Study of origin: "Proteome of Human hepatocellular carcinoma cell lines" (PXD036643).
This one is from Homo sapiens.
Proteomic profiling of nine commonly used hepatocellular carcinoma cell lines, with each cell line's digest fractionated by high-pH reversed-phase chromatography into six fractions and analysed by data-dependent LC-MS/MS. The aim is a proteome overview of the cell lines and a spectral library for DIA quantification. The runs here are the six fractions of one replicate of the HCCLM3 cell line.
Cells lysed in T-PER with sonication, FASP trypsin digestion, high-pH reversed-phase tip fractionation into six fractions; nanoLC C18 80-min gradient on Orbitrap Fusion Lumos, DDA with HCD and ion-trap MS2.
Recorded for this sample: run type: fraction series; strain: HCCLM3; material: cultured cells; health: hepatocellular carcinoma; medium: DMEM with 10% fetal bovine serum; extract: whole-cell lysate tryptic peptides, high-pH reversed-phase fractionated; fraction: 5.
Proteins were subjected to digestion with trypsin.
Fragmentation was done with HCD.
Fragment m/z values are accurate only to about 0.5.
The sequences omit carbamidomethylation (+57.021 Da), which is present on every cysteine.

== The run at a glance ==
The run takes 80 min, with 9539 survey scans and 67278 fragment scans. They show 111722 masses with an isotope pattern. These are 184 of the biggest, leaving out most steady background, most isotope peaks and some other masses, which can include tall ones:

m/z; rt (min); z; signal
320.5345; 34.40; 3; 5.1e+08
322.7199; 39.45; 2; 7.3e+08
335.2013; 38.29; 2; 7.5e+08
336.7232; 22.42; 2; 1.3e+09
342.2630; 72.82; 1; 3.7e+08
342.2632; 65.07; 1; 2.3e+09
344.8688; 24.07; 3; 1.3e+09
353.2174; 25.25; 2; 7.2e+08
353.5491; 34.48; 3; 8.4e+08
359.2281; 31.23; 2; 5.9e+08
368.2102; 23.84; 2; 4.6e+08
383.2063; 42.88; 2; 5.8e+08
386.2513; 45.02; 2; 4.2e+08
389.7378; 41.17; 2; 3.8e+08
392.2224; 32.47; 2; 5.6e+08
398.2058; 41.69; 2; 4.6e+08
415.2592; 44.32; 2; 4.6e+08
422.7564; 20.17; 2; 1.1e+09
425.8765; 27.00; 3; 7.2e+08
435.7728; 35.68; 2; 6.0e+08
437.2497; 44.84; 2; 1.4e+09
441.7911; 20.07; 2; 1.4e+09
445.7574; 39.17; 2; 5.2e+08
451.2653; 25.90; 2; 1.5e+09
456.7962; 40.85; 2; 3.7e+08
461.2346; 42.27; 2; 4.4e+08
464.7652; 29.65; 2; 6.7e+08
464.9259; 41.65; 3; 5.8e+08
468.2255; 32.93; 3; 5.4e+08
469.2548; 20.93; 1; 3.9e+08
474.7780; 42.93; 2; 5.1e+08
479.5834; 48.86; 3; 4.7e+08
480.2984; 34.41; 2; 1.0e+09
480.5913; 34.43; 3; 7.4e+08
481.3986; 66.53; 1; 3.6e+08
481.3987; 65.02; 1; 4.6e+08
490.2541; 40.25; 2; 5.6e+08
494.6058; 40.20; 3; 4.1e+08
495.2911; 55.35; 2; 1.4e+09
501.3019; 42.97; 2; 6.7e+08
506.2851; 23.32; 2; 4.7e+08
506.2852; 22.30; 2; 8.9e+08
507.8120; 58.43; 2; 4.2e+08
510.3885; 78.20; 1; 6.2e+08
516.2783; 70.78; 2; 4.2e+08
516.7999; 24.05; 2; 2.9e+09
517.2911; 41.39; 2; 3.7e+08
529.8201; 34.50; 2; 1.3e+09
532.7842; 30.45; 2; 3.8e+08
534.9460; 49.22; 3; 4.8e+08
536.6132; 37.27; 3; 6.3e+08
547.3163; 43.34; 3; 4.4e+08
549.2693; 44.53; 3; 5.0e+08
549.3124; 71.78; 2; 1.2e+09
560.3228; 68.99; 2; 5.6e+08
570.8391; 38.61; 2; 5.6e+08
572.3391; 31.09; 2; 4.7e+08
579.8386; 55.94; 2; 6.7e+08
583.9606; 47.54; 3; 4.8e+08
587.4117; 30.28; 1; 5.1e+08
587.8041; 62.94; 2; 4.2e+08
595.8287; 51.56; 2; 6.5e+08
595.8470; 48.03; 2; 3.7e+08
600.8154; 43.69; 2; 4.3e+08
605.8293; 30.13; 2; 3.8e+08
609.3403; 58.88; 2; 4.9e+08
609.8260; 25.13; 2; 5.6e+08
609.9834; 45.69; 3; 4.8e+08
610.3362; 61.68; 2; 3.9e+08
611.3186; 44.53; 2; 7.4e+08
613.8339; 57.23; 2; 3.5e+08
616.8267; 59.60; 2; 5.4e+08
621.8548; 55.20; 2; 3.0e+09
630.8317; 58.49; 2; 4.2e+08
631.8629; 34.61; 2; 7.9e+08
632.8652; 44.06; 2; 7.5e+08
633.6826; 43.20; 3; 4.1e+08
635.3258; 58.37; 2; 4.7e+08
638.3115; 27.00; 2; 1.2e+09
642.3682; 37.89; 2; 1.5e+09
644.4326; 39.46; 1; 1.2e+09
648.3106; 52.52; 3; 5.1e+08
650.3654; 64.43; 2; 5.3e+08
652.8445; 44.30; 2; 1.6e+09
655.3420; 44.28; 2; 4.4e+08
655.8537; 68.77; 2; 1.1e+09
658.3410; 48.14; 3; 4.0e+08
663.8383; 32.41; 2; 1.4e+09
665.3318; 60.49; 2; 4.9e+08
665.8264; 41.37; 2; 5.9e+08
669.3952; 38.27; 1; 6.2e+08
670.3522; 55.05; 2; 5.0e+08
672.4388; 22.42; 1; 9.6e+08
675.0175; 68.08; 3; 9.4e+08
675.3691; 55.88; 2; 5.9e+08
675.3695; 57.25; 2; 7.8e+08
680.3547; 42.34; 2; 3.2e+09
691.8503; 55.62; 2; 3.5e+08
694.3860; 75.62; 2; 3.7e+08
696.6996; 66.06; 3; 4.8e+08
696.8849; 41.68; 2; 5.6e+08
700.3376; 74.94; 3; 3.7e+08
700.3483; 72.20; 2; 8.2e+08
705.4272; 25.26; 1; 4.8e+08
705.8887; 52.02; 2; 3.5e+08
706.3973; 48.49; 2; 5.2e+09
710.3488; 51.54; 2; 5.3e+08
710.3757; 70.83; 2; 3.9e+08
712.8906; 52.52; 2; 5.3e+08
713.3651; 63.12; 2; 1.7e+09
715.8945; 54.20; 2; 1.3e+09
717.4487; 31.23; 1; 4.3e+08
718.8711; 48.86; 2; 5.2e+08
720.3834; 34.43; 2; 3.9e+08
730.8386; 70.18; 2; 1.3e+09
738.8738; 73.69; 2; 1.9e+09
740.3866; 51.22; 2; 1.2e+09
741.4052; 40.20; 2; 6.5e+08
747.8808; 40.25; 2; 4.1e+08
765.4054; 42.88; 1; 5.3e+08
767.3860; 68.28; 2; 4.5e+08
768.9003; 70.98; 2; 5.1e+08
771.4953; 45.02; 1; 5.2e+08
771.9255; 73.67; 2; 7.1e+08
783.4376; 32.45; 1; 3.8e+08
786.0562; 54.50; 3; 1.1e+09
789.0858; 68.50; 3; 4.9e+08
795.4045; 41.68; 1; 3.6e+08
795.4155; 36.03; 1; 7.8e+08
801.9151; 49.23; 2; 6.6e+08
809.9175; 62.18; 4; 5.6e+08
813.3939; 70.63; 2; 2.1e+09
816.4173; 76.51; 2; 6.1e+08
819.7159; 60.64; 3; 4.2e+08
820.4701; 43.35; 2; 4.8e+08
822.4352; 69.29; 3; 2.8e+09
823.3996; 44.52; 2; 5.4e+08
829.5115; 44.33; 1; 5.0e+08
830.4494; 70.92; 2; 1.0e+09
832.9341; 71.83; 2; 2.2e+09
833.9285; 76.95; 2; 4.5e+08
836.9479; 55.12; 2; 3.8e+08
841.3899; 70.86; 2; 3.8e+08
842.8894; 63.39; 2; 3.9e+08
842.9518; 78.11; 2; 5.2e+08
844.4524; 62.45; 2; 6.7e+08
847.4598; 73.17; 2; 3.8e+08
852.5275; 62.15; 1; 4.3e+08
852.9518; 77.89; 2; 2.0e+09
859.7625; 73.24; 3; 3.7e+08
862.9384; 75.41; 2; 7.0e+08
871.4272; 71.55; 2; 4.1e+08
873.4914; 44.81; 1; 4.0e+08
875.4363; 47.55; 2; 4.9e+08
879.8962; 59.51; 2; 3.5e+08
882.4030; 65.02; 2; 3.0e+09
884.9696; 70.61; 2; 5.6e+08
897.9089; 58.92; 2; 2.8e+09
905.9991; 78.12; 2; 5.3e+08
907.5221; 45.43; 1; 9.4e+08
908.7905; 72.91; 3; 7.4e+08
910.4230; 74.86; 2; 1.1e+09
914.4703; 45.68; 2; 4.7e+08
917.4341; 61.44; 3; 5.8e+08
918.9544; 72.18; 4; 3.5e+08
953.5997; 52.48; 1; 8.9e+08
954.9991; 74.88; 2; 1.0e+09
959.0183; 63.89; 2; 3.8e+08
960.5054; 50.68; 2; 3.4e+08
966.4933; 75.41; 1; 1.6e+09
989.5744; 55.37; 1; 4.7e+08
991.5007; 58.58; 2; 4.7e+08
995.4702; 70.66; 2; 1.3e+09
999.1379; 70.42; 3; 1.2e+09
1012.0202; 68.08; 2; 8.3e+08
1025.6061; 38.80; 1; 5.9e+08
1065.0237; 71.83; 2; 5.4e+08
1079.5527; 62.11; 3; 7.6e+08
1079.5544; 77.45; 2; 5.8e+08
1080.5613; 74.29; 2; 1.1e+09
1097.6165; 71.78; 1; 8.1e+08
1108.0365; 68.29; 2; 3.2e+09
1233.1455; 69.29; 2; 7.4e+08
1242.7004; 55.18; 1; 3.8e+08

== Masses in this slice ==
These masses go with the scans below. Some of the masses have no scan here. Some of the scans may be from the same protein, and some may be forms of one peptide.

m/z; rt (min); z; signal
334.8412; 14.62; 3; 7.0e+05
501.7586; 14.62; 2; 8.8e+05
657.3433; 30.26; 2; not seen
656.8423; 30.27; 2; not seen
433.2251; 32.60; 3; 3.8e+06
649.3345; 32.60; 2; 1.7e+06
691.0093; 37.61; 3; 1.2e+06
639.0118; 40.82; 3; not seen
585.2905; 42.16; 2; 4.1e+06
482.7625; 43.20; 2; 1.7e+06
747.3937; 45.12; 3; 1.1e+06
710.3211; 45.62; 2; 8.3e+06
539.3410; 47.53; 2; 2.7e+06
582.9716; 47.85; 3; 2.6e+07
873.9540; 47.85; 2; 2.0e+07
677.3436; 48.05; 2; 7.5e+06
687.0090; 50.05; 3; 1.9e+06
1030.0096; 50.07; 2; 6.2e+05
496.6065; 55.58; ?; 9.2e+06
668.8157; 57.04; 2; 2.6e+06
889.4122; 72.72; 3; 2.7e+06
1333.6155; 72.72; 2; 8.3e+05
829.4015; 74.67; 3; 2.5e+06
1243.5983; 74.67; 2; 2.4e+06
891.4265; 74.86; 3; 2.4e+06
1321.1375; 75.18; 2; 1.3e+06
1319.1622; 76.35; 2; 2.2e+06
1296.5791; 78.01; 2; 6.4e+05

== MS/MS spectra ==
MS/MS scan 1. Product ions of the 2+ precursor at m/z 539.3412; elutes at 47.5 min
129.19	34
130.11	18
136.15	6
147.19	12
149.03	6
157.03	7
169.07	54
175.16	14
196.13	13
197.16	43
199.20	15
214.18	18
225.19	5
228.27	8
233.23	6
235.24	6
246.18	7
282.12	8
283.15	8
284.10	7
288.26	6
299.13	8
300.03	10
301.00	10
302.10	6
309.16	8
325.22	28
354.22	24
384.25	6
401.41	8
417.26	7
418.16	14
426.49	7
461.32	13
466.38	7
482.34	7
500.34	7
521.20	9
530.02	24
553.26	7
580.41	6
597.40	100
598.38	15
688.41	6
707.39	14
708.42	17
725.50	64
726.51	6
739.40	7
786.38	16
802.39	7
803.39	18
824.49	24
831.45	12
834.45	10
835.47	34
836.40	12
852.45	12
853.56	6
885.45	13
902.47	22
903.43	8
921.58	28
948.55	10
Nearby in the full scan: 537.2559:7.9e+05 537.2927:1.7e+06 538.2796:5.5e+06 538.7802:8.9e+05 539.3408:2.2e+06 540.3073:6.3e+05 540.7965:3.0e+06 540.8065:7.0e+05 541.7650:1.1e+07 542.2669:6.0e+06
Proposed peptide: GVPVQPVLIR
Estimated confidence: 95%
Next best: GVPVQPVLLR, 5%
The sequence fits with Ile and with Leu.
Source protein: Lysophospholipid acyltransferase LPCAT4 (LPCAT4, Q643R3) (or a close relative)
Assignments for the leading candidate:
| m/z | ion |
|---|---|
| 175.16 | y1 |
| 288.26 | y2 |
| 401.41 | y3 |
| 500.34 | y4 |
| 597.40 | y5 |
| 299.13 | y5++ |
| 725.50 | y6 |
| 824.49 | y7 |
| 921.58 | y8 |
| 461.32 | y8++ |
| 384.25 | y3-NH3 |
| 482.34 | y4-H2O |
| 580.41 | y5-NH3 |
| 708.42 | y6-NH3 |
| 129.19 | a2 |
| 325.22 | a4 |
| 598.38 | y5 M+1 |
| 726.51 | y6 M+1 |

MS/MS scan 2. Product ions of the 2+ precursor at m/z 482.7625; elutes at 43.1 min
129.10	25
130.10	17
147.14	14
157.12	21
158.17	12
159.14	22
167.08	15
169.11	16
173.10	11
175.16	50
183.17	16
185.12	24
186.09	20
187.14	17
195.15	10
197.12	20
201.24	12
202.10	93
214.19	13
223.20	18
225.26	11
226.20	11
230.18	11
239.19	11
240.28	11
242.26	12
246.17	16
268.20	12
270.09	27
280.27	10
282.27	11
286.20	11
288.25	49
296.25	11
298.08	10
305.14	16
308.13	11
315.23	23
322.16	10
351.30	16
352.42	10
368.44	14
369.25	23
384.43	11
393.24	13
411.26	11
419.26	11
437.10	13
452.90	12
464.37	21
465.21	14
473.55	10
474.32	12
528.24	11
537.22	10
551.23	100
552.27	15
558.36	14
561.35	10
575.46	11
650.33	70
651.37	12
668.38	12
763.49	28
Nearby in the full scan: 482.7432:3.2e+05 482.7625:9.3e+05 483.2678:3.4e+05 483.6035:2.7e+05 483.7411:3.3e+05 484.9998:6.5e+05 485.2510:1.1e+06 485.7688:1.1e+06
Proposed peptide: SNLVSAAFR
Estimated confidence: 99%
Next best: none close
Source protein: Neutral amino acid transporter B(0) (SLC1A5, Q15758)
Assignments:
| m/z | ion |
|---|---|
| 175.16 | y1 |
| 322.16 | y2 |
| 393.24 | y3 |
| 464.37 | y4 |
| 551.23 | y5 |
| 650.33 | y6 |
| 763.49 | y7 |
| 202.10 | b2 |
| 315.23 | b3 |
| 157.12 | y1-H2O |
| 185.12 | b2-NH3 |
| 298.08 | b3-NH3 |
| 552.27 | y5 M+1 |
| 651.37 | y6 M+1 |

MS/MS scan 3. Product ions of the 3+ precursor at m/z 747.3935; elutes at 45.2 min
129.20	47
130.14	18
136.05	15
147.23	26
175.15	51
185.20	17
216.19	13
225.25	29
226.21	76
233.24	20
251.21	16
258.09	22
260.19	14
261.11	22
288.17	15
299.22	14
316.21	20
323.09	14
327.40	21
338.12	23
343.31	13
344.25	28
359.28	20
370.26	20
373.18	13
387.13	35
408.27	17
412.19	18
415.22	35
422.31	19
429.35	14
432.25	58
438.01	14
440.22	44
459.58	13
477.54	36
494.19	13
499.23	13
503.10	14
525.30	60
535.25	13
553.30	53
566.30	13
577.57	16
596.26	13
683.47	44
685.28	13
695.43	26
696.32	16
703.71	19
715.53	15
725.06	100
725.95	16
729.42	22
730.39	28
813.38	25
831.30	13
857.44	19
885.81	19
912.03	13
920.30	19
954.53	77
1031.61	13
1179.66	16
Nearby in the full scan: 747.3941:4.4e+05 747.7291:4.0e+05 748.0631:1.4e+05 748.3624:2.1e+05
Proposed peptide: SQSHLPYFTPKPPQDSAVIK
Estimated confidence: 99%
Next best: none close
Source protein: Pleckstrin homology domain-containing family A member 1 (PLEKHA1, Q9HB21)
Assignments:
| m/z | ion |
|---|---|
| 147.23 | y1 |
| 260.19 | y2 |
| 359.28 | y3 |
| 857.44 | y8 |
| 429.35 | y8++ |
| 954.53 | y9 |
| 1179.66 | y11 |
| 216.19 | b2 |
| 440.22 | b4 |
| 553.30 | b5 |
| 813.38 | b7 |
| 129.20 | y1-H2O |
| 535.25 | b5-H2O |
| 683.47 | b12-H2O++ |
| 525.30 | a5 or y14-H2O+++ |
| 136.05 | immonium Y |

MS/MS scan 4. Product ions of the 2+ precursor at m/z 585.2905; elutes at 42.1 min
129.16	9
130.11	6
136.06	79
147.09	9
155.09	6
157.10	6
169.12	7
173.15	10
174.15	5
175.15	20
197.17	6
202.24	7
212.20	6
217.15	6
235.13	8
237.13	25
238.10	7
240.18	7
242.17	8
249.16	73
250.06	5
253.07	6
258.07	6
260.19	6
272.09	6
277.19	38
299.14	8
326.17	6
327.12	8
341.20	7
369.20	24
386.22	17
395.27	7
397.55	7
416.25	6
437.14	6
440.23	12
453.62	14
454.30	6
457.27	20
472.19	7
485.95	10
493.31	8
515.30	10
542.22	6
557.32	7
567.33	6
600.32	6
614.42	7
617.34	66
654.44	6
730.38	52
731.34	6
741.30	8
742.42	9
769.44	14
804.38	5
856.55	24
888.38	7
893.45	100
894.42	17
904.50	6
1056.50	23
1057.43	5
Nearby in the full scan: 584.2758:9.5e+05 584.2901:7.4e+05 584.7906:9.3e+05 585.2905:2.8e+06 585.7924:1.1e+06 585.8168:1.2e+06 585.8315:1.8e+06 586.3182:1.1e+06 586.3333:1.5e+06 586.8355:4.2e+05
Proposed peptide: IYYLCAPNR
Estimated confidence: 99%
Next best: none close
Source protein: Heat shock protein 75 kDa, mitochondrial (TRAP1, Q12931)
Assignments:
| m/z | ion |
|---|---|
| 175.15 | y1 |
| 386.22 | y3 |
| 457.27 | y4 |
| 617.34 | y5 |
| 730.38 | y6 |
| 893.45 | y7 |
| 1056.50 | y8 |
| 277.19 | b2 |
| 440.23 | b3 |
| 157.10 | y1-H2O |
| 272.09 | y2-NH3 |
| 369.20 | y3-NH3 |
| 600.32 | y5-NH3 |
| 260.19 | b2-NH3 |
| 249.16 | a2 |
| 136.06 | immonium Y |
| 731.34 | y6 M+1 |
| 894.42 | y7 M+1 |
| 1057.43 | y8 M+1 |

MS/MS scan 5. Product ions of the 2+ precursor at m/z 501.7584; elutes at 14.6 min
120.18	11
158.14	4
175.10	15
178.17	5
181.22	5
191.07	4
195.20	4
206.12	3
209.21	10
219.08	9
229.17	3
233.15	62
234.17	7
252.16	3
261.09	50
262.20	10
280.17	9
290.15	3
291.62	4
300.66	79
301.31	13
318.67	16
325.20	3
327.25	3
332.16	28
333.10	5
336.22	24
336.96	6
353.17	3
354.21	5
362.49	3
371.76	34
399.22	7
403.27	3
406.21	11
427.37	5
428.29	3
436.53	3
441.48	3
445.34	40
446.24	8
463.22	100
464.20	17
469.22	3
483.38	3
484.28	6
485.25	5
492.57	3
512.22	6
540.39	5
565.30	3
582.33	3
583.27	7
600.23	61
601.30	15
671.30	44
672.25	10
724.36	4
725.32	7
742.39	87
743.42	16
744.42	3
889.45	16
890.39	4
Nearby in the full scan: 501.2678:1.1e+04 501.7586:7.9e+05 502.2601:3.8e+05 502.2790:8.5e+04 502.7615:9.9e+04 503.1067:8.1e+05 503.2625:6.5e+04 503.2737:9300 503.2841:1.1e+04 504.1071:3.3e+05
Proposed peptide: LFAAHGGSSR
Estimated confidence: 99%
Next best: none close
Source protein: Glutamine-dependent NAD(+) synthetase (NADSYN1, Q6IA69)
Assignments:
| m/z | ion |
|---|---|
| 175.10 | y1 |
| 406.21 | y4 |
| 463.22 | y5 |
| 600.23 | y6 |
| 300.66 | y6++ |
| 671.30 | y7 |
| 336.22 | y7++ |
| 742.39 | y8 |
| 371.76 | y8++ |
| 889.45 | y9 |
| 445.34 | y9++ |
| 261.09 | b2 |
| 332.16 | b3 |
| 403.27 | b4 |
| 540.39 | b5 |
| 158.14 | y1-NH3 |
| 582.33 | y6-H2O |
| 583.27 | y6-NH3 |
| 725.32 | y8-NH3 |
| 233.15 | a2 |
| 120.18 | immonium F |
| 464.20 | y5 M+1 |
| 601.30 | y6 M+1 |
| 672.25 | y7 M+1 |
| 743.42 | y8 M+1 |
| 890.39 | y9 M+1 |

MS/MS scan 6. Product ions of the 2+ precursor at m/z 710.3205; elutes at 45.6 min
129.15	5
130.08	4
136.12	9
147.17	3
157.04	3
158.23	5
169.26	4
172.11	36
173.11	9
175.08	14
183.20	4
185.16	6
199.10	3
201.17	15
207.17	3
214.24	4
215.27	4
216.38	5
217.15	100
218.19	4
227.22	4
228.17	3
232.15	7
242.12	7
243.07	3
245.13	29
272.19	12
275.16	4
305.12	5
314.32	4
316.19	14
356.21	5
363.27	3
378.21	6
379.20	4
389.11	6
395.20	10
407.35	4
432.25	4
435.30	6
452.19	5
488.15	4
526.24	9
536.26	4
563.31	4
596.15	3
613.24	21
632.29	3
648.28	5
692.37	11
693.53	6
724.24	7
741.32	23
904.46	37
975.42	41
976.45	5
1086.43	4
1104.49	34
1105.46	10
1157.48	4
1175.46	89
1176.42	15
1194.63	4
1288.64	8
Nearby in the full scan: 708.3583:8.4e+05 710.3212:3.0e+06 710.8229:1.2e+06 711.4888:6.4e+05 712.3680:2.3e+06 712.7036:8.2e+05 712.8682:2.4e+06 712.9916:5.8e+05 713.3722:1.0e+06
Proposed peptide: MIAEAYQSMYGR
Estimated confidence: 99%
Next best: none close
Source protein: Annexin A10 (ANXA10, Q9UJ72)
Assignments:
| m/z | ion |
|---|---|
| 175.08 | y1 |
| 232.15 | y2 |
| 395.20 | y3 |
| 526.24 | y4 |
| 613.24 | y5 |
| 741.32 | y6 |
| 904.46 | y7 |
| 975.42 | y8 |
| 1104.49 | y9 |
| 1175.46 | y10 |
| 1288.64 | y11 |
| 245.13 | b2 |
| 316.19 | b3 |
| 157.04 | y1-H2O |
| 378.21 | y3-NH3 |
| 724.24 | y6-NH3 |
| 1086.43 | y9-H2O |
| 1157.48 | y10-H2O |
| 227.22 | b2-H2O |
| 217.15 | a2 |
| 136.12 | immonium Y |
| 976.45 | y8 M+1 |
| 1105.46 | y9 M+1 |
| 1176.42 | y10 M+1 |

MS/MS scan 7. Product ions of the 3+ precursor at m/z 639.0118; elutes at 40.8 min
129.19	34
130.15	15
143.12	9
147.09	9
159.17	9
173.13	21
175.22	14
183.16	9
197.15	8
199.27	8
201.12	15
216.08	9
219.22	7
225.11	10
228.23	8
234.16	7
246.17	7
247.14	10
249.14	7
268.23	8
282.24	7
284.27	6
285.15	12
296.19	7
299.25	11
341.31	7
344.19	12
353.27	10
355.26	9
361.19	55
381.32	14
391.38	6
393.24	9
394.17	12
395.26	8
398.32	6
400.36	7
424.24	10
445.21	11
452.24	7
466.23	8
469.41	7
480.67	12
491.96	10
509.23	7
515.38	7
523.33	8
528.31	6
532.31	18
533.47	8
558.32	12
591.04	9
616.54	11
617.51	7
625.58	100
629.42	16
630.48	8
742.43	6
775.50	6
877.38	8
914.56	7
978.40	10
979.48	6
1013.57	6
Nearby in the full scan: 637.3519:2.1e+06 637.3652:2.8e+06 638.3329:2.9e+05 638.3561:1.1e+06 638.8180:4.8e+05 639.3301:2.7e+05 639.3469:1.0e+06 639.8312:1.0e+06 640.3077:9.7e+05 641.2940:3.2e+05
Proposed peptide: no confident match

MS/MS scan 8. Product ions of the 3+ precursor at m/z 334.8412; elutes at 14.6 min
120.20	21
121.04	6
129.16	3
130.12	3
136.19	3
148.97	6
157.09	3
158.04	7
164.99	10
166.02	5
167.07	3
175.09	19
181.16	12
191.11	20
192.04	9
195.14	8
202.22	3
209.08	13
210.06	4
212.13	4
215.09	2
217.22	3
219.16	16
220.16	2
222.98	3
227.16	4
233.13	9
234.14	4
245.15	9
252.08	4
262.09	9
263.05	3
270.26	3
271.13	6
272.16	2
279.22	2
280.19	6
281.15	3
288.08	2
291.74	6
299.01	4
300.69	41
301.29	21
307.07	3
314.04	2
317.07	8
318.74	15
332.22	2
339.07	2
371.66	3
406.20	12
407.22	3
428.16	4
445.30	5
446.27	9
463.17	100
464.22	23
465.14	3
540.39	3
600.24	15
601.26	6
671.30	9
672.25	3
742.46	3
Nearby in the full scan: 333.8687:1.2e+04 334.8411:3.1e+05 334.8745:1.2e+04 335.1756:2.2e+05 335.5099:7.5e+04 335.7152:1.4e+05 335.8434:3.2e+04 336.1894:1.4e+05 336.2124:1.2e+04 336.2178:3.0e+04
The same neutral mass as scan 5, at another charge and at about the same time. The peaks in common include scan 5's b5, y1, y4, y5, y6, y6++ and y7.
Proposed peptide: LFAAHGGSSR
Estimated confidence: 99%
Next best: none close
Source protein: Glutamine-dependent NAD(+) synthetase (NADSYN1, Q6IA69)
Assignments:
| m/z | ion |
|---|---|
| 175.09 | y1 |
| 262.09 | y2 |
| 406.20 | y4 |
| 463.17 | y5 |
| 600.24 | y6 |
| 300.69 | y6++ |
| 671.30 | y7 |
| 540.39 | b5 |
| 157.09 | y1-H2O |
| 158.04 | y1-NH3 |
| 245.15 | y2-NH3 |
| 318.74 | b7-H2O++ |
| 233.13 | a2 |
| 407.22 | y4 M+1 |
| 464.22 | y5 M+1 |
| 601.26 | y6 M+1 |
| 672.25 | y7 M+1 |

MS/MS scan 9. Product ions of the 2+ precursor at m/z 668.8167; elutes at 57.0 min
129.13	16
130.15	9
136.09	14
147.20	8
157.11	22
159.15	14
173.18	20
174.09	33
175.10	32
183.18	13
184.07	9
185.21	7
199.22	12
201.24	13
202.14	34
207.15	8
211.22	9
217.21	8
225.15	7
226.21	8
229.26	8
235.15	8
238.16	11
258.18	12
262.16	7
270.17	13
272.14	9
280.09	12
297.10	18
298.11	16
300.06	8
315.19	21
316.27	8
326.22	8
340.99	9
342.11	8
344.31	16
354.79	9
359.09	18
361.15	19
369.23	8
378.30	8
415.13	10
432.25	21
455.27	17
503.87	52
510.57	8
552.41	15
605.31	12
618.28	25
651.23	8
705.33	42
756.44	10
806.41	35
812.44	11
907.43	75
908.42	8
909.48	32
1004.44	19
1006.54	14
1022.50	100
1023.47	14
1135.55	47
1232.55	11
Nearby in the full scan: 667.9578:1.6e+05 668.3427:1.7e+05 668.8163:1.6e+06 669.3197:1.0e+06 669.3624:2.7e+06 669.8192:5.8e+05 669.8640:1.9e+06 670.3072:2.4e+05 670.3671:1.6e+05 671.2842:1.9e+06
Proposed peptide: NSLDTTSWAWR
Estimated confidence: 99%
Next best: none close
Source protein: Lysophospholipid acyltransferase LPCAT4 (LPCAT4, Q643R3)
Assignments:
| m/z | ion |
|---|---|
| 361.15 | y2 |
| 432.25 | y3 |
| 618.28 | y4 |
| 705.33 | y5 |
| 806.41 | y6 |
| 907.43 | y7 |
| 1022.50 | y8 |
| 1135.55 | y9 |
| 202.14 | b2 |
| 315.19 | b3 |
| 157.11 | y1-H2O |
| 415.13 | y3-NH3 |
| 1004.44 | y8-H2O |
| 297.10 | b3-H2O |
| 174.09 | a2 |
| 159.15 | immonium W |
| 908.42 | y7 M+1 |
| 1023.47 | y8 M+1 |

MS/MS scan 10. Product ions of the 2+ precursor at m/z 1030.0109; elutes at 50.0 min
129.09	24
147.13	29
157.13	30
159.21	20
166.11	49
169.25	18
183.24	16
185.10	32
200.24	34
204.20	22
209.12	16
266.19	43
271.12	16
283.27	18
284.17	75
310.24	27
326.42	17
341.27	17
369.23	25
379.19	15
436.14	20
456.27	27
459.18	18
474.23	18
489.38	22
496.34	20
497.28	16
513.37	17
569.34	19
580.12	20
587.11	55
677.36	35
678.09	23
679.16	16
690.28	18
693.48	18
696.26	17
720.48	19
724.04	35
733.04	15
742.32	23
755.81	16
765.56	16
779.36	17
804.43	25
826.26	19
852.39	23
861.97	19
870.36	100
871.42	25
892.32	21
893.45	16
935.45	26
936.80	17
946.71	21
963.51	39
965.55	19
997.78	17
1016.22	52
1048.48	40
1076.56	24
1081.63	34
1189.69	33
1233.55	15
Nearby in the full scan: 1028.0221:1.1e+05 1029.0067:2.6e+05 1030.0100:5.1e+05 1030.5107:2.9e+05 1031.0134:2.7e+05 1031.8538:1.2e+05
Proposed peptide: ALAQEQGQHLIPWMGDHK
Estimated confidence: 99%
Next best: none close
Source protein: Splicing factor, suppressor of white-apricot homolog (SFSWAP, Q12872)
Assignments:
| m/z | ion |
|---|---|
| 147.13 | y1 |
| 284.17 | y2 |
| 456.27 | y4 |
| 587.11 | y5 |
| 870.36 | y7 |
| 1233.55 | y10 |
| 185.10 | b2 |
| 513.37 | b5 |
| 963.51 | b9 |
| 1076.56 | b10 |
| 1189.69 | b11 |
| 129.09 | y1-H2O |
| 266.19 | y2-H2O |
| 852.39 | y7-H2O |
| 496.34 | b5-NH3 |
| 157.13 | a2 |
| 935.45 | a9 |
| 159.21 | immonium W |
| 871.42 | y7 M+1 |

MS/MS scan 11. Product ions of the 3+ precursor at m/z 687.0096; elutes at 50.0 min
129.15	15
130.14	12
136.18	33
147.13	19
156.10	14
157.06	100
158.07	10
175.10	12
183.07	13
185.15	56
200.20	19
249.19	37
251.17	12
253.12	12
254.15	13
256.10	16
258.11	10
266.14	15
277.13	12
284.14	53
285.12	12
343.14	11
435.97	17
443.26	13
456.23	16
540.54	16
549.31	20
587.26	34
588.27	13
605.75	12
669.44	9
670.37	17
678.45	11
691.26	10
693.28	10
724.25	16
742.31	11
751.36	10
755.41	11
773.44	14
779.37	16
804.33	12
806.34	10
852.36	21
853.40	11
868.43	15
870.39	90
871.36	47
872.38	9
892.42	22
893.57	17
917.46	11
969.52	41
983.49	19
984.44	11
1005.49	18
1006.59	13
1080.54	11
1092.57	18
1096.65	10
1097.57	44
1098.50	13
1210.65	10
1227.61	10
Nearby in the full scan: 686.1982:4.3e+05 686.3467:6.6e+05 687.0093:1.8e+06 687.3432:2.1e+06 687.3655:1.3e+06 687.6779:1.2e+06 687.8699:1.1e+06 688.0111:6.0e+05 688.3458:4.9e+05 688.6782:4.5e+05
The same neutral mass as scan 10, in a different charge state and at about the same time. Recurring here: that scan's b2, y1, y2, y4, y5 and y7.
Proposed peptide: ALAQEQGQHLIPWMGDHK
Estimated confidence: 99%
Next best: none close
Source protein: Splicing factor, suppressor of white-apricot homolog (SFSWAP, Q12872)
Assignments:
| m/z | ion |
|---|---|
| 147.13 | y1 |
| 284.14 | y2 |
| 200.20 | y3++ |
| 456.23 | y4 |
| 587.26 | y5 |
| 773.44 | y6 |
| 870.39 | y7 |
| 983.49 | y8 |
| 1096.65 | y9 |
| 185.15 | b2 |
| 256.10 | b3 |
| 266.14 | y2-H2O |
| 852.36 | y7-H2O |
| 157.06 | a2 |
| 670.37 | a7 |
| 588.27 | y5 M+1 |
| 871.36 | y7 M+1 |
| 984.44 | y8 M+1 |

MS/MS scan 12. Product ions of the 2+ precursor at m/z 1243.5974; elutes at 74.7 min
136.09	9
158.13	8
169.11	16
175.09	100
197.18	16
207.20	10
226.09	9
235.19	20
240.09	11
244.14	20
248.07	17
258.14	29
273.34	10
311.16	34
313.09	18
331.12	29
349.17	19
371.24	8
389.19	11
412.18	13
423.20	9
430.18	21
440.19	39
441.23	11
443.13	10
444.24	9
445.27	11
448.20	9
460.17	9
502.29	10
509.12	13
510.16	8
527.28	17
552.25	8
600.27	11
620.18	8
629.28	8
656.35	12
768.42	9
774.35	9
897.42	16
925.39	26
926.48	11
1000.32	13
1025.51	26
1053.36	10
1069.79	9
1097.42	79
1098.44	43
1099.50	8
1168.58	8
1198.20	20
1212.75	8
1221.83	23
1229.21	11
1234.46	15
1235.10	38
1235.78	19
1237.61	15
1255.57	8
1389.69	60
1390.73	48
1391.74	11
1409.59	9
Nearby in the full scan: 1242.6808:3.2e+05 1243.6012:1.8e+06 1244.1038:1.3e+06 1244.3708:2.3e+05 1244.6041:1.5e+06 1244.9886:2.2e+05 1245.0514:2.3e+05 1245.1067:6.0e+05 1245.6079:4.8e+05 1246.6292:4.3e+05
Proposed peptide: SCTVLNVEGDALGAGLLQNYVDR and a sodium ion in place of a proton (+21.982 Da), position not fixed by the fragments
Estimated confidence: 90%
Next best: none close
Source protein: Neutral amino acid transporter B(0) (SLC1A5, Q15758)
Assignments:
| m/z | ion |
|---|---|
| 175.09 | y1 |
| 389.19 | y3 |
| 552.25 | y4 |
| 1389.69 | y13 |
| 1069.79 | y20++ |
| 248.07 | b2 |
| 349.17 | b3 |
| 448.20 | b4 |
| 774.35 | b7 |
| 925.39 | b8 |
| 1097.42 | b10 |
| 1168.58 | b11 |
| 1409.59 | b14 |
| 158.13 | y1-NH3 |
| 371.24 | y3-H2O |
| 331.12 | b3-H2O |
| 430.18 | b4-H2O |
| 897.42 | a8 |
| 1234.46 | precursor-H2O++ |
| 136.09 | immonium Y |
| 926.48 | b8 M+1 |
| 1098.44 | b10 M+1 |
| 1390.73 | y13 M+1 |

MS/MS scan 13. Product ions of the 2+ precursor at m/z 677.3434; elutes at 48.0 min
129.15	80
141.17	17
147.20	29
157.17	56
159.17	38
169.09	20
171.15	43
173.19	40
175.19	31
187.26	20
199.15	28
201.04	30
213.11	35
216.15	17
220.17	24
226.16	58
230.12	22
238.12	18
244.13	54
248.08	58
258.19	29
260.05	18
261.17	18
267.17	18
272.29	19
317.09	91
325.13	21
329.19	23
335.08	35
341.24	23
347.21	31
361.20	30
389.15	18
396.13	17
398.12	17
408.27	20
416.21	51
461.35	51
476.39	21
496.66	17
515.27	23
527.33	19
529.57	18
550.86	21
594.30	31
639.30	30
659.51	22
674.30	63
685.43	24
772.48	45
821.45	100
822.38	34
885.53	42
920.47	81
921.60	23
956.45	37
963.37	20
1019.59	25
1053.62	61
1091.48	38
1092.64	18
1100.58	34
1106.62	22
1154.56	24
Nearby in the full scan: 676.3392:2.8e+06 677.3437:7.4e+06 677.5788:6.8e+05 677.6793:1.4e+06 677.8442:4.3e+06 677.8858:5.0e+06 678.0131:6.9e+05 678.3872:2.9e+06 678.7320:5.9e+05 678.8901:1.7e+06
Proposed peptide: SCSVVFGGVNSIK
Estimated confidence: 99%
Next best: none close
Source protein: Zinc finger protein 687 (ZNF687, Q8N1G0)
Assignments:
| m/z | ion |
|---|---|
| 147.20 | y1 |
| 260.05 | y2 |
| 347.21 | y3 |
| 461.35 | y4 |
| 674.30 | y7 |
| 821.45 | y8 |
| 920.47 | y9 |
| 1019.59 | y10 |
| 1106.62 | y11 |
| 248.08 | b2 |
| 335.08 | b3 |
| 129.15 | y1-H2O |
| 329.19 | y3-H2O |
| 230.12 | b2-H2O |
| 317.09 | b3-H2O |
| 416.21 | b4-H2O |
| 515.27 | b5-H2O |
| 220.17 | a2 |
| 822.38 | y8 M+1 |
| 921.60 | y9 M+1 |

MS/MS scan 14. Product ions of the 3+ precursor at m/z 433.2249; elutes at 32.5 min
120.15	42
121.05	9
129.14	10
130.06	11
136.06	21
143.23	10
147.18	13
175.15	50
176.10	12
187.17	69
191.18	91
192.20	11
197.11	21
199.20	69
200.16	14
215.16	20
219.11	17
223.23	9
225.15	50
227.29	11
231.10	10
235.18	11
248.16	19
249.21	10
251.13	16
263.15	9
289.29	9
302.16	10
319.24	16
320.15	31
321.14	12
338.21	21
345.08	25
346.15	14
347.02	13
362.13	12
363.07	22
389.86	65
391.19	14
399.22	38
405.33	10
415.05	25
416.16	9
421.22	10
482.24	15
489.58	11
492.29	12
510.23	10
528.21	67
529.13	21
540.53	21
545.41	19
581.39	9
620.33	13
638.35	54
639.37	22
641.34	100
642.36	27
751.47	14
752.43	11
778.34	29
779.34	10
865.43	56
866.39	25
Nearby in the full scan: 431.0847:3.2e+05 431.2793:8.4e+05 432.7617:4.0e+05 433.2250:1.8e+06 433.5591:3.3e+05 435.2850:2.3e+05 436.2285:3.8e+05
Proposed peptide: AFTLSHLESHR
Estimated confidence: 99%
Next best: none close
Source protein: BOS complex subunit NCLN (NCLN, Q969V3)
Assignments:
| m/z | ion |
|---|---|
| 175.15 | y1 |
| 399.22 | y3 |
| 528.21 | y4 |
| 641.34 | y5 |
| 778.34 | y6 |
| 389.86 | y6++ |
| 865.43 | y7 |
| 540.53 | y9++ |
| 219.11 | b2 |
| 320.15 | b3 |
| 510.23 | y4-H2O |
| 302.16 | b3-H2O |
| 191.18 | a2 |
| 120.15 | immonium F |
| 529.13 | y4 M+1 |
| 642.36 | y5 M+1 |
| 779.34 | y6 M+1 |
| 866.39 | y7 M+1 |

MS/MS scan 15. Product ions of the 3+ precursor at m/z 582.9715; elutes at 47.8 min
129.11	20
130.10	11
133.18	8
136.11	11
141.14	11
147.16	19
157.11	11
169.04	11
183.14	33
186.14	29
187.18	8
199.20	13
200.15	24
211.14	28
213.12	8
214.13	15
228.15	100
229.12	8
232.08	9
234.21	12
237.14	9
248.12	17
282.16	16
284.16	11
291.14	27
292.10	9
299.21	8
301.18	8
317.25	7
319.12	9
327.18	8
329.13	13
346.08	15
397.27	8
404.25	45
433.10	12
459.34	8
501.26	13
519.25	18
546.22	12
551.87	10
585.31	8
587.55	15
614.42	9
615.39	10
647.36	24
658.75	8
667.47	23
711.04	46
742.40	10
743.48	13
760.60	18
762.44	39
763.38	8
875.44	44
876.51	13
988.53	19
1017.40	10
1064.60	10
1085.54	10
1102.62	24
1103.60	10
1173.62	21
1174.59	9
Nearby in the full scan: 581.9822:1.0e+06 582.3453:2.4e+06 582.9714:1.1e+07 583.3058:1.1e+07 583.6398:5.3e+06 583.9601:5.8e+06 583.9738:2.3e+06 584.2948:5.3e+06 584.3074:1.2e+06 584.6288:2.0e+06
Proposed peptide: LNVSCANLLDKDIGSK
Estimated confidence: 99%
Next best: none close
Source protein: Copine-3 (CPNE3, O75131)
Assignments:
| m/z | ion |
|---|---|
| 147.16 | y1 |
| 234.21 | y2 |
| 291.14 | y3 |
| 404.25 | y4 |
| 519.25 | y5 |
| 647.36 | y6 |
| 762.44 | y7 |
| 875.44 | y8 |
| 988.53 | y9 |
| 1102.62 | y10 |
| 551.87 | y10++ |
| 1173.62 | y11 |
| 587.55 | y11++ |
| 667.47 | y12++ |
| 711.04 | y13++ |
| 760.60 | y14++ |
| 228.15 | b2 |
| 327.18 | b3 |
| 129.11 | y1-H2O |
| 501.26 | y5-H2O |
| 1085.54 | y10-NH3 |
| 211.14 | b2-NH3 |
| 397.27 | b4-NH3 |
| 200.15 | a2 |
| 299.21 | a3 |
| 546.22 | a5 |
| 763.38 | y7 M+1 |
| 876.51 | y8 M+1 |
| 1103.60 | y10 M+1 |
| 1174.59 | y11 M+1 |

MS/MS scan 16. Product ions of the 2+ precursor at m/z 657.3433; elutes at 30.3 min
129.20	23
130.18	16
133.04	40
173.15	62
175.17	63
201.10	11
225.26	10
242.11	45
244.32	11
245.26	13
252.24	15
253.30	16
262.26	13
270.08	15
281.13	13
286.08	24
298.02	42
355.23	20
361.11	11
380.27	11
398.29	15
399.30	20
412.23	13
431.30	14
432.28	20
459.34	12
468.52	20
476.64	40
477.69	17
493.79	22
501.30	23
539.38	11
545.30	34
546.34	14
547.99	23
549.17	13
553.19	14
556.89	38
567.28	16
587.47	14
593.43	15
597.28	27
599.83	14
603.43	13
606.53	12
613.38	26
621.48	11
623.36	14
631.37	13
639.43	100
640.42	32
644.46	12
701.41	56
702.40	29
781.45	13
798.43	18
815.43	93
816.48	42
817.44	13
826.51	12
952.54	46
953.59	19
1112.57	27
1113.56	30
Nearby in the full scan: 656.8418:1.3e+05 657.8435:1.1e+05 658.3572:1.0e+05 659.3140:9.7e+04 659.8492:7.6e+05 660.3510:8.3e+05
Proposed peptide: TVCHNGVLGLSR isolated at M+1
Estimated confidence: 99%
Next best: none close
Source protein: Lysophospholipid acyltransferase LPCAT4 (LPCAT4, Q643R3)
Assignments:
| m/z | ion |
|---|---|
| 175.17 | y1 |
| 262.26 | y2 |
| 432.28 | y4 |
| 545.30 | y5 |
| 644.46 | y6 |
| 701.41 | y7 |
| 815.43 | y8 |
| 952.54 | y9 |
| 476.64 | y9++ |
| 1112.57 | y10 |
| 556.89 | y10++ |
| 606.53 | y11++ |
| 201.10 | b2 |
| 361.11 | b3 |
| 798.43 | y8-NH3 |
| 173.15 | a2 |
| 546.34 | y5 M+1 |
| 702.40 | y7 M+1 |
| 816.48 | y8 M+1 |
| 953.59 | y9 M+1 |

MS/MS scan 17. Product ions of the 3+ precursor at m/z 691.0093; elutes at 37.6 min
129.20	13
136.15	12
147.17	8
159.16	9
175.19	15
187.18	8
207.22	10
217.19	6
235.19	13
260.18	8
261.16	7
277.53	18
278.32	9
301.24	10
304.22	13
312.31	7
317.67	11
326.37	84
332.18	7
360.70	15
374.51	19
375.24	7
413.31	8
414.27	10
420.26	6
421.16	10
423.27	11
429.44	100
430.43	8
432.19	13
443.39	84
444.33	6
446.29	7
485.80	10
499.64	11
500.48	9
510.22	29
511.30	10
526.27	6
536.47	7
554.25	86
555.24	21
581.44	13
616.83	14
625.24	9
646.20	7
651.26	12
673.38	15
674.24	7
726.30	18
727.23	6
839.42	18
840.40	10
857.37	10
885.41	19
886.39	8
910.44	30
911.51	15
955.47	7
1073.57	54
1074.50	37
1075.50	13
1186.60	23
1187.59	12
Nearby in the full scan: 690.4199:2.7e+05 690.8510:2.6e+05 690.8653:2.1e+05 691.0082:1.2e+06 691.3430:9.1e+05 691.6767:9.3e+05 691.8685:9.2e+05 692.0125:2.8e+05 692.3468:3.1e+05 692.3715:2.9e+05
Proposed peptide: RHEMPPHIYAITDTAYR
Estimated confidence: 99%
Next best: none close
Source protein: Myosin-9 (MYH9, P35579)
Assignments:
| m/z | ion |
|---|---|
| 175.19 | y1 |
| 510.22 | y4 |
| 625.24 | y5 |
| 726.30 | y6 |
| 839.42 | y7 |
| 420.26 | y7++ |
| 910.44 | y8 |
| 1073.57 | y9 |
| 1186.60 | y10 |
| 423.27 | b3 |
| 554.25 | b4 |
| 277.53 | b4++ |
| 651.26 | b5 |
| 326.37 | b5++ |
| 885.41 | b7 |
| 443.39 | b7++ |
| 499.64 | b8++ |
| 581.44 | b9++ |
| 616.83 | b10++ |
| 673.38 | b11++ |
| 129.20 | a1 |
| 526.27 | a4 |
| 857.37 | a7 |
| 136.15 | immonium Y |
| 511.30 | y4 M+1 |
| 555.24 | b4 M+1 |
| 727.23 | y6 M+1 |
| 840.40 | y7 M+1 |
| 886.39 | b7 M+1 |
| 911.51 | y8 M+1 |
| 1074.50 | y9 M+1 |
| 1187.59 | y10 M+1 |

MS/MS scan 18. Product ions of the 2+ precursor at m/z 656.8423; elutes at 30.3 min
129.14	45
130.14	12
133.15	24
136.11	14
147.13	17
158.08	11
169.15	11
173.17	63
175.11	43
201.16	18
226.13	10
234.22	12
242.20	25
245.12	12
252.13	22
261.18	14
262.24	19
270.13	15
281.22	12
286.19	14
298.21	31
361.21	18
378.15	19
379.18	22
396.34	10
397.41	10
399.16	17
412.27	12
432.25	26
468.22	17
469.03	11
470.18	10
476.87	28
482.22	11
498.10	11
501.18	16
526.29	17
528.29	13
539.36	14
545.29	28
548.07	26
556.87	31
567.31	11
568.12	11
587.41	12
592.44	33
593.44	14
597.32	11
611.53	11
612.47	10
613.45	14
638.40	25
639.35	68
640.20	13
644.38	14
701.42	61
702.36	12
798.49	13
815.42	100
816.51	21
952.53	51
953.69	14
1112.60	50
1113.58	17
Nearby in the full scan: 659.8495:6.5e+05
Proposed peptide: TVCHNGVLGLSR
Estimated confidence: 99%
Next best: none close
Source protein: Lysophospholipid acyltransferase LPCAT4 (LPCAT4, Q643R3)
Assignments:
| m/z | ion |
|---|---|
| 175.11 | y1 |
| 262.24 | y2 |
| 432.25 | y4 |
| 545.29 | y5 |
| 644.38 | y6 |
| 701.42 | y7 |
| 815.42 | y8 |
| 952.53 | y9 |
| 476.87 | y9++ |
| 1112.60 | y10 |
| 556.87 | y10++ |
| 201.16 | b2 |
| 361.21 | b3 |
| 498.10 | b4 |
| 158.08 | y1-NH3 |
| 245.12 | y2-NH3 |
| 528.29 | y5-NH3 |
| 798.49 | y8-NH3 |
| 173.17 | a2 |
| 702.36 | y7 M+1 |
| 816.51 | y8 M+1 |
| 953.69 | y9 M+1 |
| 1113.58 | y10 M+1 |

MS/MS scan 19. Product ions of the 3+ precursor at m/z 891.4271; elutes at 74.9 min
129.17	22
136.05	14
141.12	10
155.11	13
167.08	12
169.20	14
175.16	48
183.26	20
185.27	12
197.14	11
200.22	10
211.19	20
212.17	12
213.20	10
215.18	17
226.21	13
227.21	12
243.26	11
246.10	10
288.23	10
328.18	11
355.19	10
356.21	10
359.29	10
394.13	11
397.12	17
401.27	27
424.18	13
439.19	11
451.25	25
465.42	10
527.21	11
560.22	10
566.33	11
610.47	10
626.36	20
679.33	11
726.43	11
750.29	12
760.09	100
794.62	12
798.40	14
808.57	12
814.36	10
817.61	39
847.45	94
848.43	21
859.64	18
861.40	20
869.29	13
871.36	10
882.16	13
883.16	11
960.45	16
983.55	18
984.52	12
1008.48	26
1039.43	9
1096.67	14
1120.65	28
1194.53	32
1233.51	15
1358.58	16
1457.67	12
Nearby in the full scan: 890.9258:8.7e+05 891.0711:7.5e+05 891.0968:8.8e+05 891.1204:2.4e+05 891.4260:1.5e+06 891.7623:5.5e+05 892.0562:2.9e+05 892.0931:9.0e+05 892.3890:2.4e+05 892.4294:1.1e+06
Proposed peptide: EIGDCAPAPGAPSTDLCLPALDYLR
Estimated confidence: 99%
Next best: none close
Source protein: Brefeldin A-inhibited guanine nucleotide-exchange protein 3 (ARFGEF3, Q5TH69)
Assignments:
| m/z | ion |
|---|---|
| 175.16 | y1 |
| 288.23 | y2 |
| 451.25 | y3 |
| 566.33 | y4 |
| 679.33 | y5 |
| 750.29 | y6 |
| 847.45 | y7 |
| 424.18 | y7++ |
| 960.45 | y8 |
| 1120.65 | y9 |
| 1233.51 | y10 |
| 817.61 | y14++ |
| 243.26 | b2 |
| 814.36 | b8 |
| 1039.43 | b11 |
| 760.09 | y13-H2O++ |
| 808.57 | y14-H2O++ |
| 397.12 | b4-H2O |
| 215.18 | a2 |
| 136.05 | immonium Y |
| 848.43 | y7 M+1 |

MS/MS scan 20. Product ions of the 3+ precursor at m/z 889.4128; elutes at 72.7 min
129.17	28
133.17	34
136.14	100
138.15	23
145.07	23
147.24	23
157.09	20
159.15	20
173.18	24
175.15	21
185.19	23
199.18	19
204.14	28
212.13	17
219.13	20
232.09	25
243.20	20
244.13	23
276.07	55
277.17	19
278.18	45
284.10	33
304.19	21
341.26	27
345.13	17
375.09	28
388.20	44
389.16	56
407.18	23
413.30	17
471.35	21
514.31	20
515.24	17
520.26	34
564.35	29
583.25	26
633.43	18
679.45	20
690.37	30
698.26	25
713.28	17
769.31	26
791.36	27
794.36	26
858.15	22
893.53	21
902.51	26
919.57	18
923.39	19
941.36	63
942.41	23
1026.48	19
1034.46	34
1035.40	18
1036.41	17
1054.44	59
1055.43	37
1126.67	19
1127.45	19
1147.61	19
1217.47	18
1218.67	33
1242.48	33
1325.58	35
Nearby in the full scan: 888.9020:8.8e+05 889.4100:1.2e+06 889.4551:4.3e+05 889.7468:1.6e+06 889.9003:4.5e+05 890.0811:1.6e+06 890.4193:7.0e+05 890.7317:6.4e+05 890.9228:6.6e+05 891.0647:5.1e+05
Proposed peptide: TAAN[+0.9840]GHCIDIYACALDQTGLLEMK
Estimated confidence: 95%
Next best: none close
Source protein: Protein transport protein Sec23B (SEC23B, Q15437)
Assignments:
| m/z | ion |
|---|---|
| 147.24 | y1 |
| 278.18 | y2 |
| 407.18 | y3 |
| 204.14 | y3++ |
| 520.26 | y4 |
| 633.43 | y5 |
| 690.37 | y6 |
| 791.36 | y7 |
| 919.57 | y8 |
| 1034.46 | y9 |
| 1147.61 | y10 |
| 1218.67 | y11 |
| 173.18 | b2 |
| 244.13 | b3 |
| 713.28 | b7 |
| 941.36 | b9 |
| 471.35 | b9++ |
| 1054.44 | b10 |
| 1217.47 | b11 |
| 129.17 | y1-H2O |
| 389.16 | y3-H2O |
| 923.39 | b9-H2O |
| 145.07 | a2 |
| 388.20 | a5 |
| 1026.48 | a10 |
| 136.14 | immonium Y |
| 942.41 | b9 M+1 |
| 1035.40 | y9 M+1 |
| 1055.43 | b10 M+1 |

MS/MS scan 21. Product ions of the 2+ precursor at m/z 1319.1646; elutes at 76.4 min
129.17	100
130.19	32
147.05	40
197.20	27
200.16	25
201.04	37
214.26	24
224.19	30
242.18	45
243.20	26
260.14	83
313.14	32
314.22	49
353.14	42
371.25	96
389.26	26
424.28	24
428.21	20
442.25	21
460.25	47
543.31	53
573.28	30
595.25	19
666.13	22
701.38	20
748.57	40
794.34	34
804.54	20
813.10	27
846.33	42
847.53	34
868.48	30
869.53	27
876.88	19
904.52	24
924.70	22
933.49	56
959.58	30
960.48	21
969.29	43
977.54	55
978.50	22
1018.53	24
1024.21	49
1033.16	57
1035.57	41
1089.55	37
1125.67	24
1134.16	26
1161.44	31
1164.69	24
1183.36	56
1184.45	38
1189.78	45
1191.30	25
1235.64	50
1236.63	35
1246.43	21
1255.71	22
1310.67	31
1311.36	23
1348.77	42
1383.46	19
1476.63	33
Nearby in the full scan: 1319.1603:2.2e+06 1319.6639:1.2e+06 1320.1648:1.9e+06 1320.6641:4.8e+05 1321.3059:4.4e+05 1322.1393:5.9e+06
Proposed peptide: KLEGDSTDLSDQIAELQAQIAELK with a sodium ion in place of a proton (+21.982 Da) (unlocalised)
Estimated confidence: 90%
Next best: none close
Source protein: Myosin-9 (MYH9, P35579)
Assignments:
| m/z | ion |
|---|---|
| 147.05 | y1 |
| 260.14 | y2 |
| 389.26 | y3 |
| 460.25 | y4 |
| 573.28 | y5 |
| 701.38 | y6 |
| 1164.69 | y10 |
| 1235.64 | y11 |
| 1348.77 | y12 |
| 1476.63 | y13 |
| 1134.16 | y21++ |
| 242.18 | b2 |
| 371.25 | b3 |
| 428.21 | b4 |
| 543.31 | b5 |
| 846.33 | b8 |
| 959.58 | b9 |
| 1161.44 | b11 |
| 813.10 | b15++ |
| 933.49 | b17++ |
| 1033.16 | b19++ |
| 1089.55 | b20++ |
| 129.17 | y1-H2O |
| 442.25 | y4-H2O |
| 224.19 | b2-H2O |
| 353.14 | b3-H2O |
| 214.26 | a2 |
| 1018.53 | a10 |
| 1189.78 | b22++ or y22-H2O++ |
| 960.48 | b9 M+1 |
| 1236.63 | y11 M+1 |

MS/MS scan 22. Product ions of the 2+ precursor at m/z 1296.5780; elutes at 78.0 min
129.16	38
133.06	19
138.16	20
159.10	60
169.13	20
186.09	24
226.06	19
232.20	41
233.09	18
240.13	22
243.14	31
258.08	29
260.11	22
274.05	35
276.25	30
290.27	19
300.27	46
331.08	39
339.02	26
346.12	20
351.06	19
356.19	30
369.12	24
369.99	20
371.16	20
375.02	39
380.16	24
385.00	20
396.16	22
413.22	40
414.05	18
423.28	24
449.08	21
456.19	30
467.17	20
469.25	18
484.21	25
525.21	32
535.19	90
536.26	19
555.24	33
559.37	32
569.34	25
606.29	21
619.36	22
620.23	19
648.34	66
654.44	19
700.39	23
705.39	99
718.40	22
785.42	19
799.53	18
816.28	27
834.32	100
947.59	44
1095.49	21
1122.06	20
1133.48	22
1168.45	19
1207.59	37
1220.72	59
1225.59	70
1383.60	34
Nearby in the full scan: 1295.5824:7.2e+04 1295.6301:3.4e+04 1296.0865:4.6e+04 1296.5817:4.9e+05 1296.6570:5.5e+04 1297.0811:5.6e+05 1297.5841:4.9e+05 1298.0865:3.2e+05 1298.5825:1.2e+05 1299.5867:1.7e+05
Proposed peptide: ASGQGTSEENTFYSWLEGLCVEK
Estimated confidence: 99%
Next best: none close
Source protein: ERO1-like protein alpha (ERO1A, Q96HE7)
Assignments:
| m/z | ion |
|---|---|
| 276.25 | y2 |
| 375.02 | y3 |
| 535.19 | y4 |
| 648.34 | y5 |
| 705.39 | y6 |
| 834.32 | y7 |
| 947.59 | y8 |
| 1133.48 | y9 |
| 1220.72 | y10 |
| 1383.60 | y11 |
| 718.40 | b8 |
| 129.16 | y1-H2O |
| 258.08 | y2-H2O |
| 484.21 | b6-H2O |
| 700.39 | b8-H2O |
| 816.28 | y13++ or y7-H2O |
| 536.26 | y4 M+1 |

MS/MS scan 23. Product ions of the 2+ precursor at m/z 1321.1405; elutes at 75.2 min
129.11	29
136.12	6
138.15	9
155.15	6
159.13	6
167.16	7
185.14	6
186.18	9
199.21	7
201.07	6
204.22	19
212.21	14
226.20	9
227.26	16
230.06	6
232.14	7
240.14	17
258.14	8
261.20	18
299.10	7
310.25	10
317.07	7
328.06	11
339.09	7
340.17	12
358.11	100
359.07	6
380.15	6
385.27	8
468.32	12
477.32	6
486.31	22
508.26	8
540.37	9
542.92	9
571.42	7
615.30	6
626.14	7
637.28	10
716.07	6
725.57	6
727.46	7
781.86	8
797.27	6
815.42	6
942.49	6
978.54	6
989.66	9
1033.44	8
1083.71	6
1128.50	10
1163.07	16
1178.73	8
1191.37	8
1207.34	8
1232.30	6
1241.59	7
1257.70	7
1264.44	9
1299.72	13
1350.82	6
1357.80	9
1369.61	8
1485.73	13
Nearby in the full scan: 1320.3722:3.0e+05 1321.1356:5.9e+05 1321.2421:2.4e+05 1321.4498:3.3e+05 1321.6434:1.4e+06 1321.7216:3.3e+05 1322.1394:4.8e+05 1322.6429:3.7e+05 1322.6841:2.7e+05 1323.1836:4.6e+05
Proposed peptide: GGSDPETTGIQIWSEVFTVEKPGGK, carrying a sodium ion in place of a proton (+21.982 Da) at an undetermined site
Estimated confidence: 40%
Next best: none close
Source protein: Atlastin-3 (ATL3, Q6DD88), if the peptide is right
Assignments:
| m/z | ion |
|---|---|
| 204.22 | y2 |
| 261.20 | y3 |
| 358.11 | y4 |
| 486.31 | y5 |
| 637.28 | y6 |
| 1083.71 | y10 |
| 1299.72 | y12 |
| 1485.73 | y13 |
| 1163.07 | y21++ |
| 1264.44 | y23++ |
| 317.07 | b4 |
| 542.92 | b6 |
| 129.11 | y1-H2O |
| 186.18 | y2-H2O |
| 340.17 | y4-H2O |
| 468.32 | y5-H2O |
| 299.10 | b4-H2O |
| 626.14 | b7-H2O |
| 727.46 | b8-H2O |
| 1128.50 | a12 |
| 159.13 | immonium W |
| 359.07 | y4 M+1 |

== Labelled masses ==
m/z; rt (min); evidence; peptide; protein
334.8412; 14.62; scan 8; LFAAHGGSSR; NADSYN1
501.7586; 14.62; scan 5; LFAAHGGSSR; NADSYN1
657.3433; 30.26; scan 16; TVCHNGVLGLSR isolated at M+1; LPCAT4
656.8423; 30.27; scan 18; TVCHNGVLGLSR; LPCAT4
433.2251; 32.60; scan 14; AFTLSHLESHR; NCLN
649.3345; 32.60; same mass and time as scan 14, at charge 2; AFTLSHLESHR; NCLN
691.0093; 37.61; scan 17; RHEMPPHIYAITDTAYR; MYH9
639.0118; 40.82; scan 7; unknown; -
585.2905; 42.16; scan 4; IYYLCAPNR; TRAP1
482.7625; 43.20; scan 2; SNLVSAAFR; SLC1A5
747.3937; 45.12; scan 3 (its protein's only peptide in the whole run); SQSHLPYFTPKPPQDSAVIK; PLEKHA1 (rests on one peptide)
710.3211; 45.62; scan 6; MIAEAYQSMYGR; ANXA10
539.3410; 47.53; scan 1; GVPVQPVLIR; LPCAT4 (or a close relative)
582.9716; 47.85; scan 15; LNVSCANLLDKDIGSK; CPNE3
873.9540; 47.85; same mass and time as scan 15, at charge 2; LNVSCANLLDKDIGSK; CPNE3
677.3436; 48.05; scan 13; SCSVVFGGVNSIK; ZNF687
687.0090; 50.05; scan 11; ALAQEQGQHLIPWMGDHK; SFSWAP
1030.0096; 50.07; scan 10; ALAQEQGQHLIPWMGDHK; SFSWAP
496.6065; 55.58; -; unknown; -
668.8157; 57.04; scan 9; NSLDTTSWAWR; LPCAT4
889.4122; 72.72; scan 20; TAAN[+0.9840]GHCIDIYACALDQTGLLEMK; SEC23B
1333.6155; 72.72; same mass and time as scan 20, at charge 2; TAAN[+0.9840]GHCIDIYACALDQTGLLEMK; SEC23B
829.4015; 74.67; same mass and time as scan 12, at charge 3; SCTVLNVEGDALGAGLLQNYVDR and a sodium ion in place of a proton (+21.982 Da), position not fixed by the fragments; SLC1A5
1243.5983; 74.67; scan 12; SCTVLNVEGDALGAGLLQNYVDR with a sodium ion in place of a proton (+21.982 Da); the site is not settled; SLC1A5
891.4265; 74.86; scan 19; EIGDCAPAPGAPSTDLCLPALDYLR; ARFGEF3
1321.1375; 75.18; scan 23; GGSDPETTGIQIWSEVFTVEKPGGK, carrying a sodium ion in place of a proton (+21.982 Da) at an undetermined site (only a guess); ATL3, if the peptide is right
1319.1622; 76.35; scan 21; KLEGDSTDLSDQIAELQAQIAELK with a sodium ion in place of a proton (+21.982 Da); the site is not settled; MYH9
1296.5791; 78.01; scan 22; ASGQGTSEENTFYSWLEGLCVEK; ERO1A

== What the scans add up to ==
- Scans 1, 9, 16 and 18: 3 peptides of Lysophospholipid acyltransferase LPCAT4 (LPCAT4, Q643R3). These scans cover residues 87-98, 223-232 and 235-245 of its 524 residues. 1 of the peptides could also come from a close relative.
- Scans 2 and 12: 2 peptides of Neutral amino acid transporter B(0) (SLC1A5, Q15758). These scans cover residues 194-202 and 466-488 of its 541 residues.
- Scans 17 and 21: 2 peptides of Myosin-9 (MYH9, P35579). These scans cover residues 143-159 and 1052-1075 of its 1960 residues.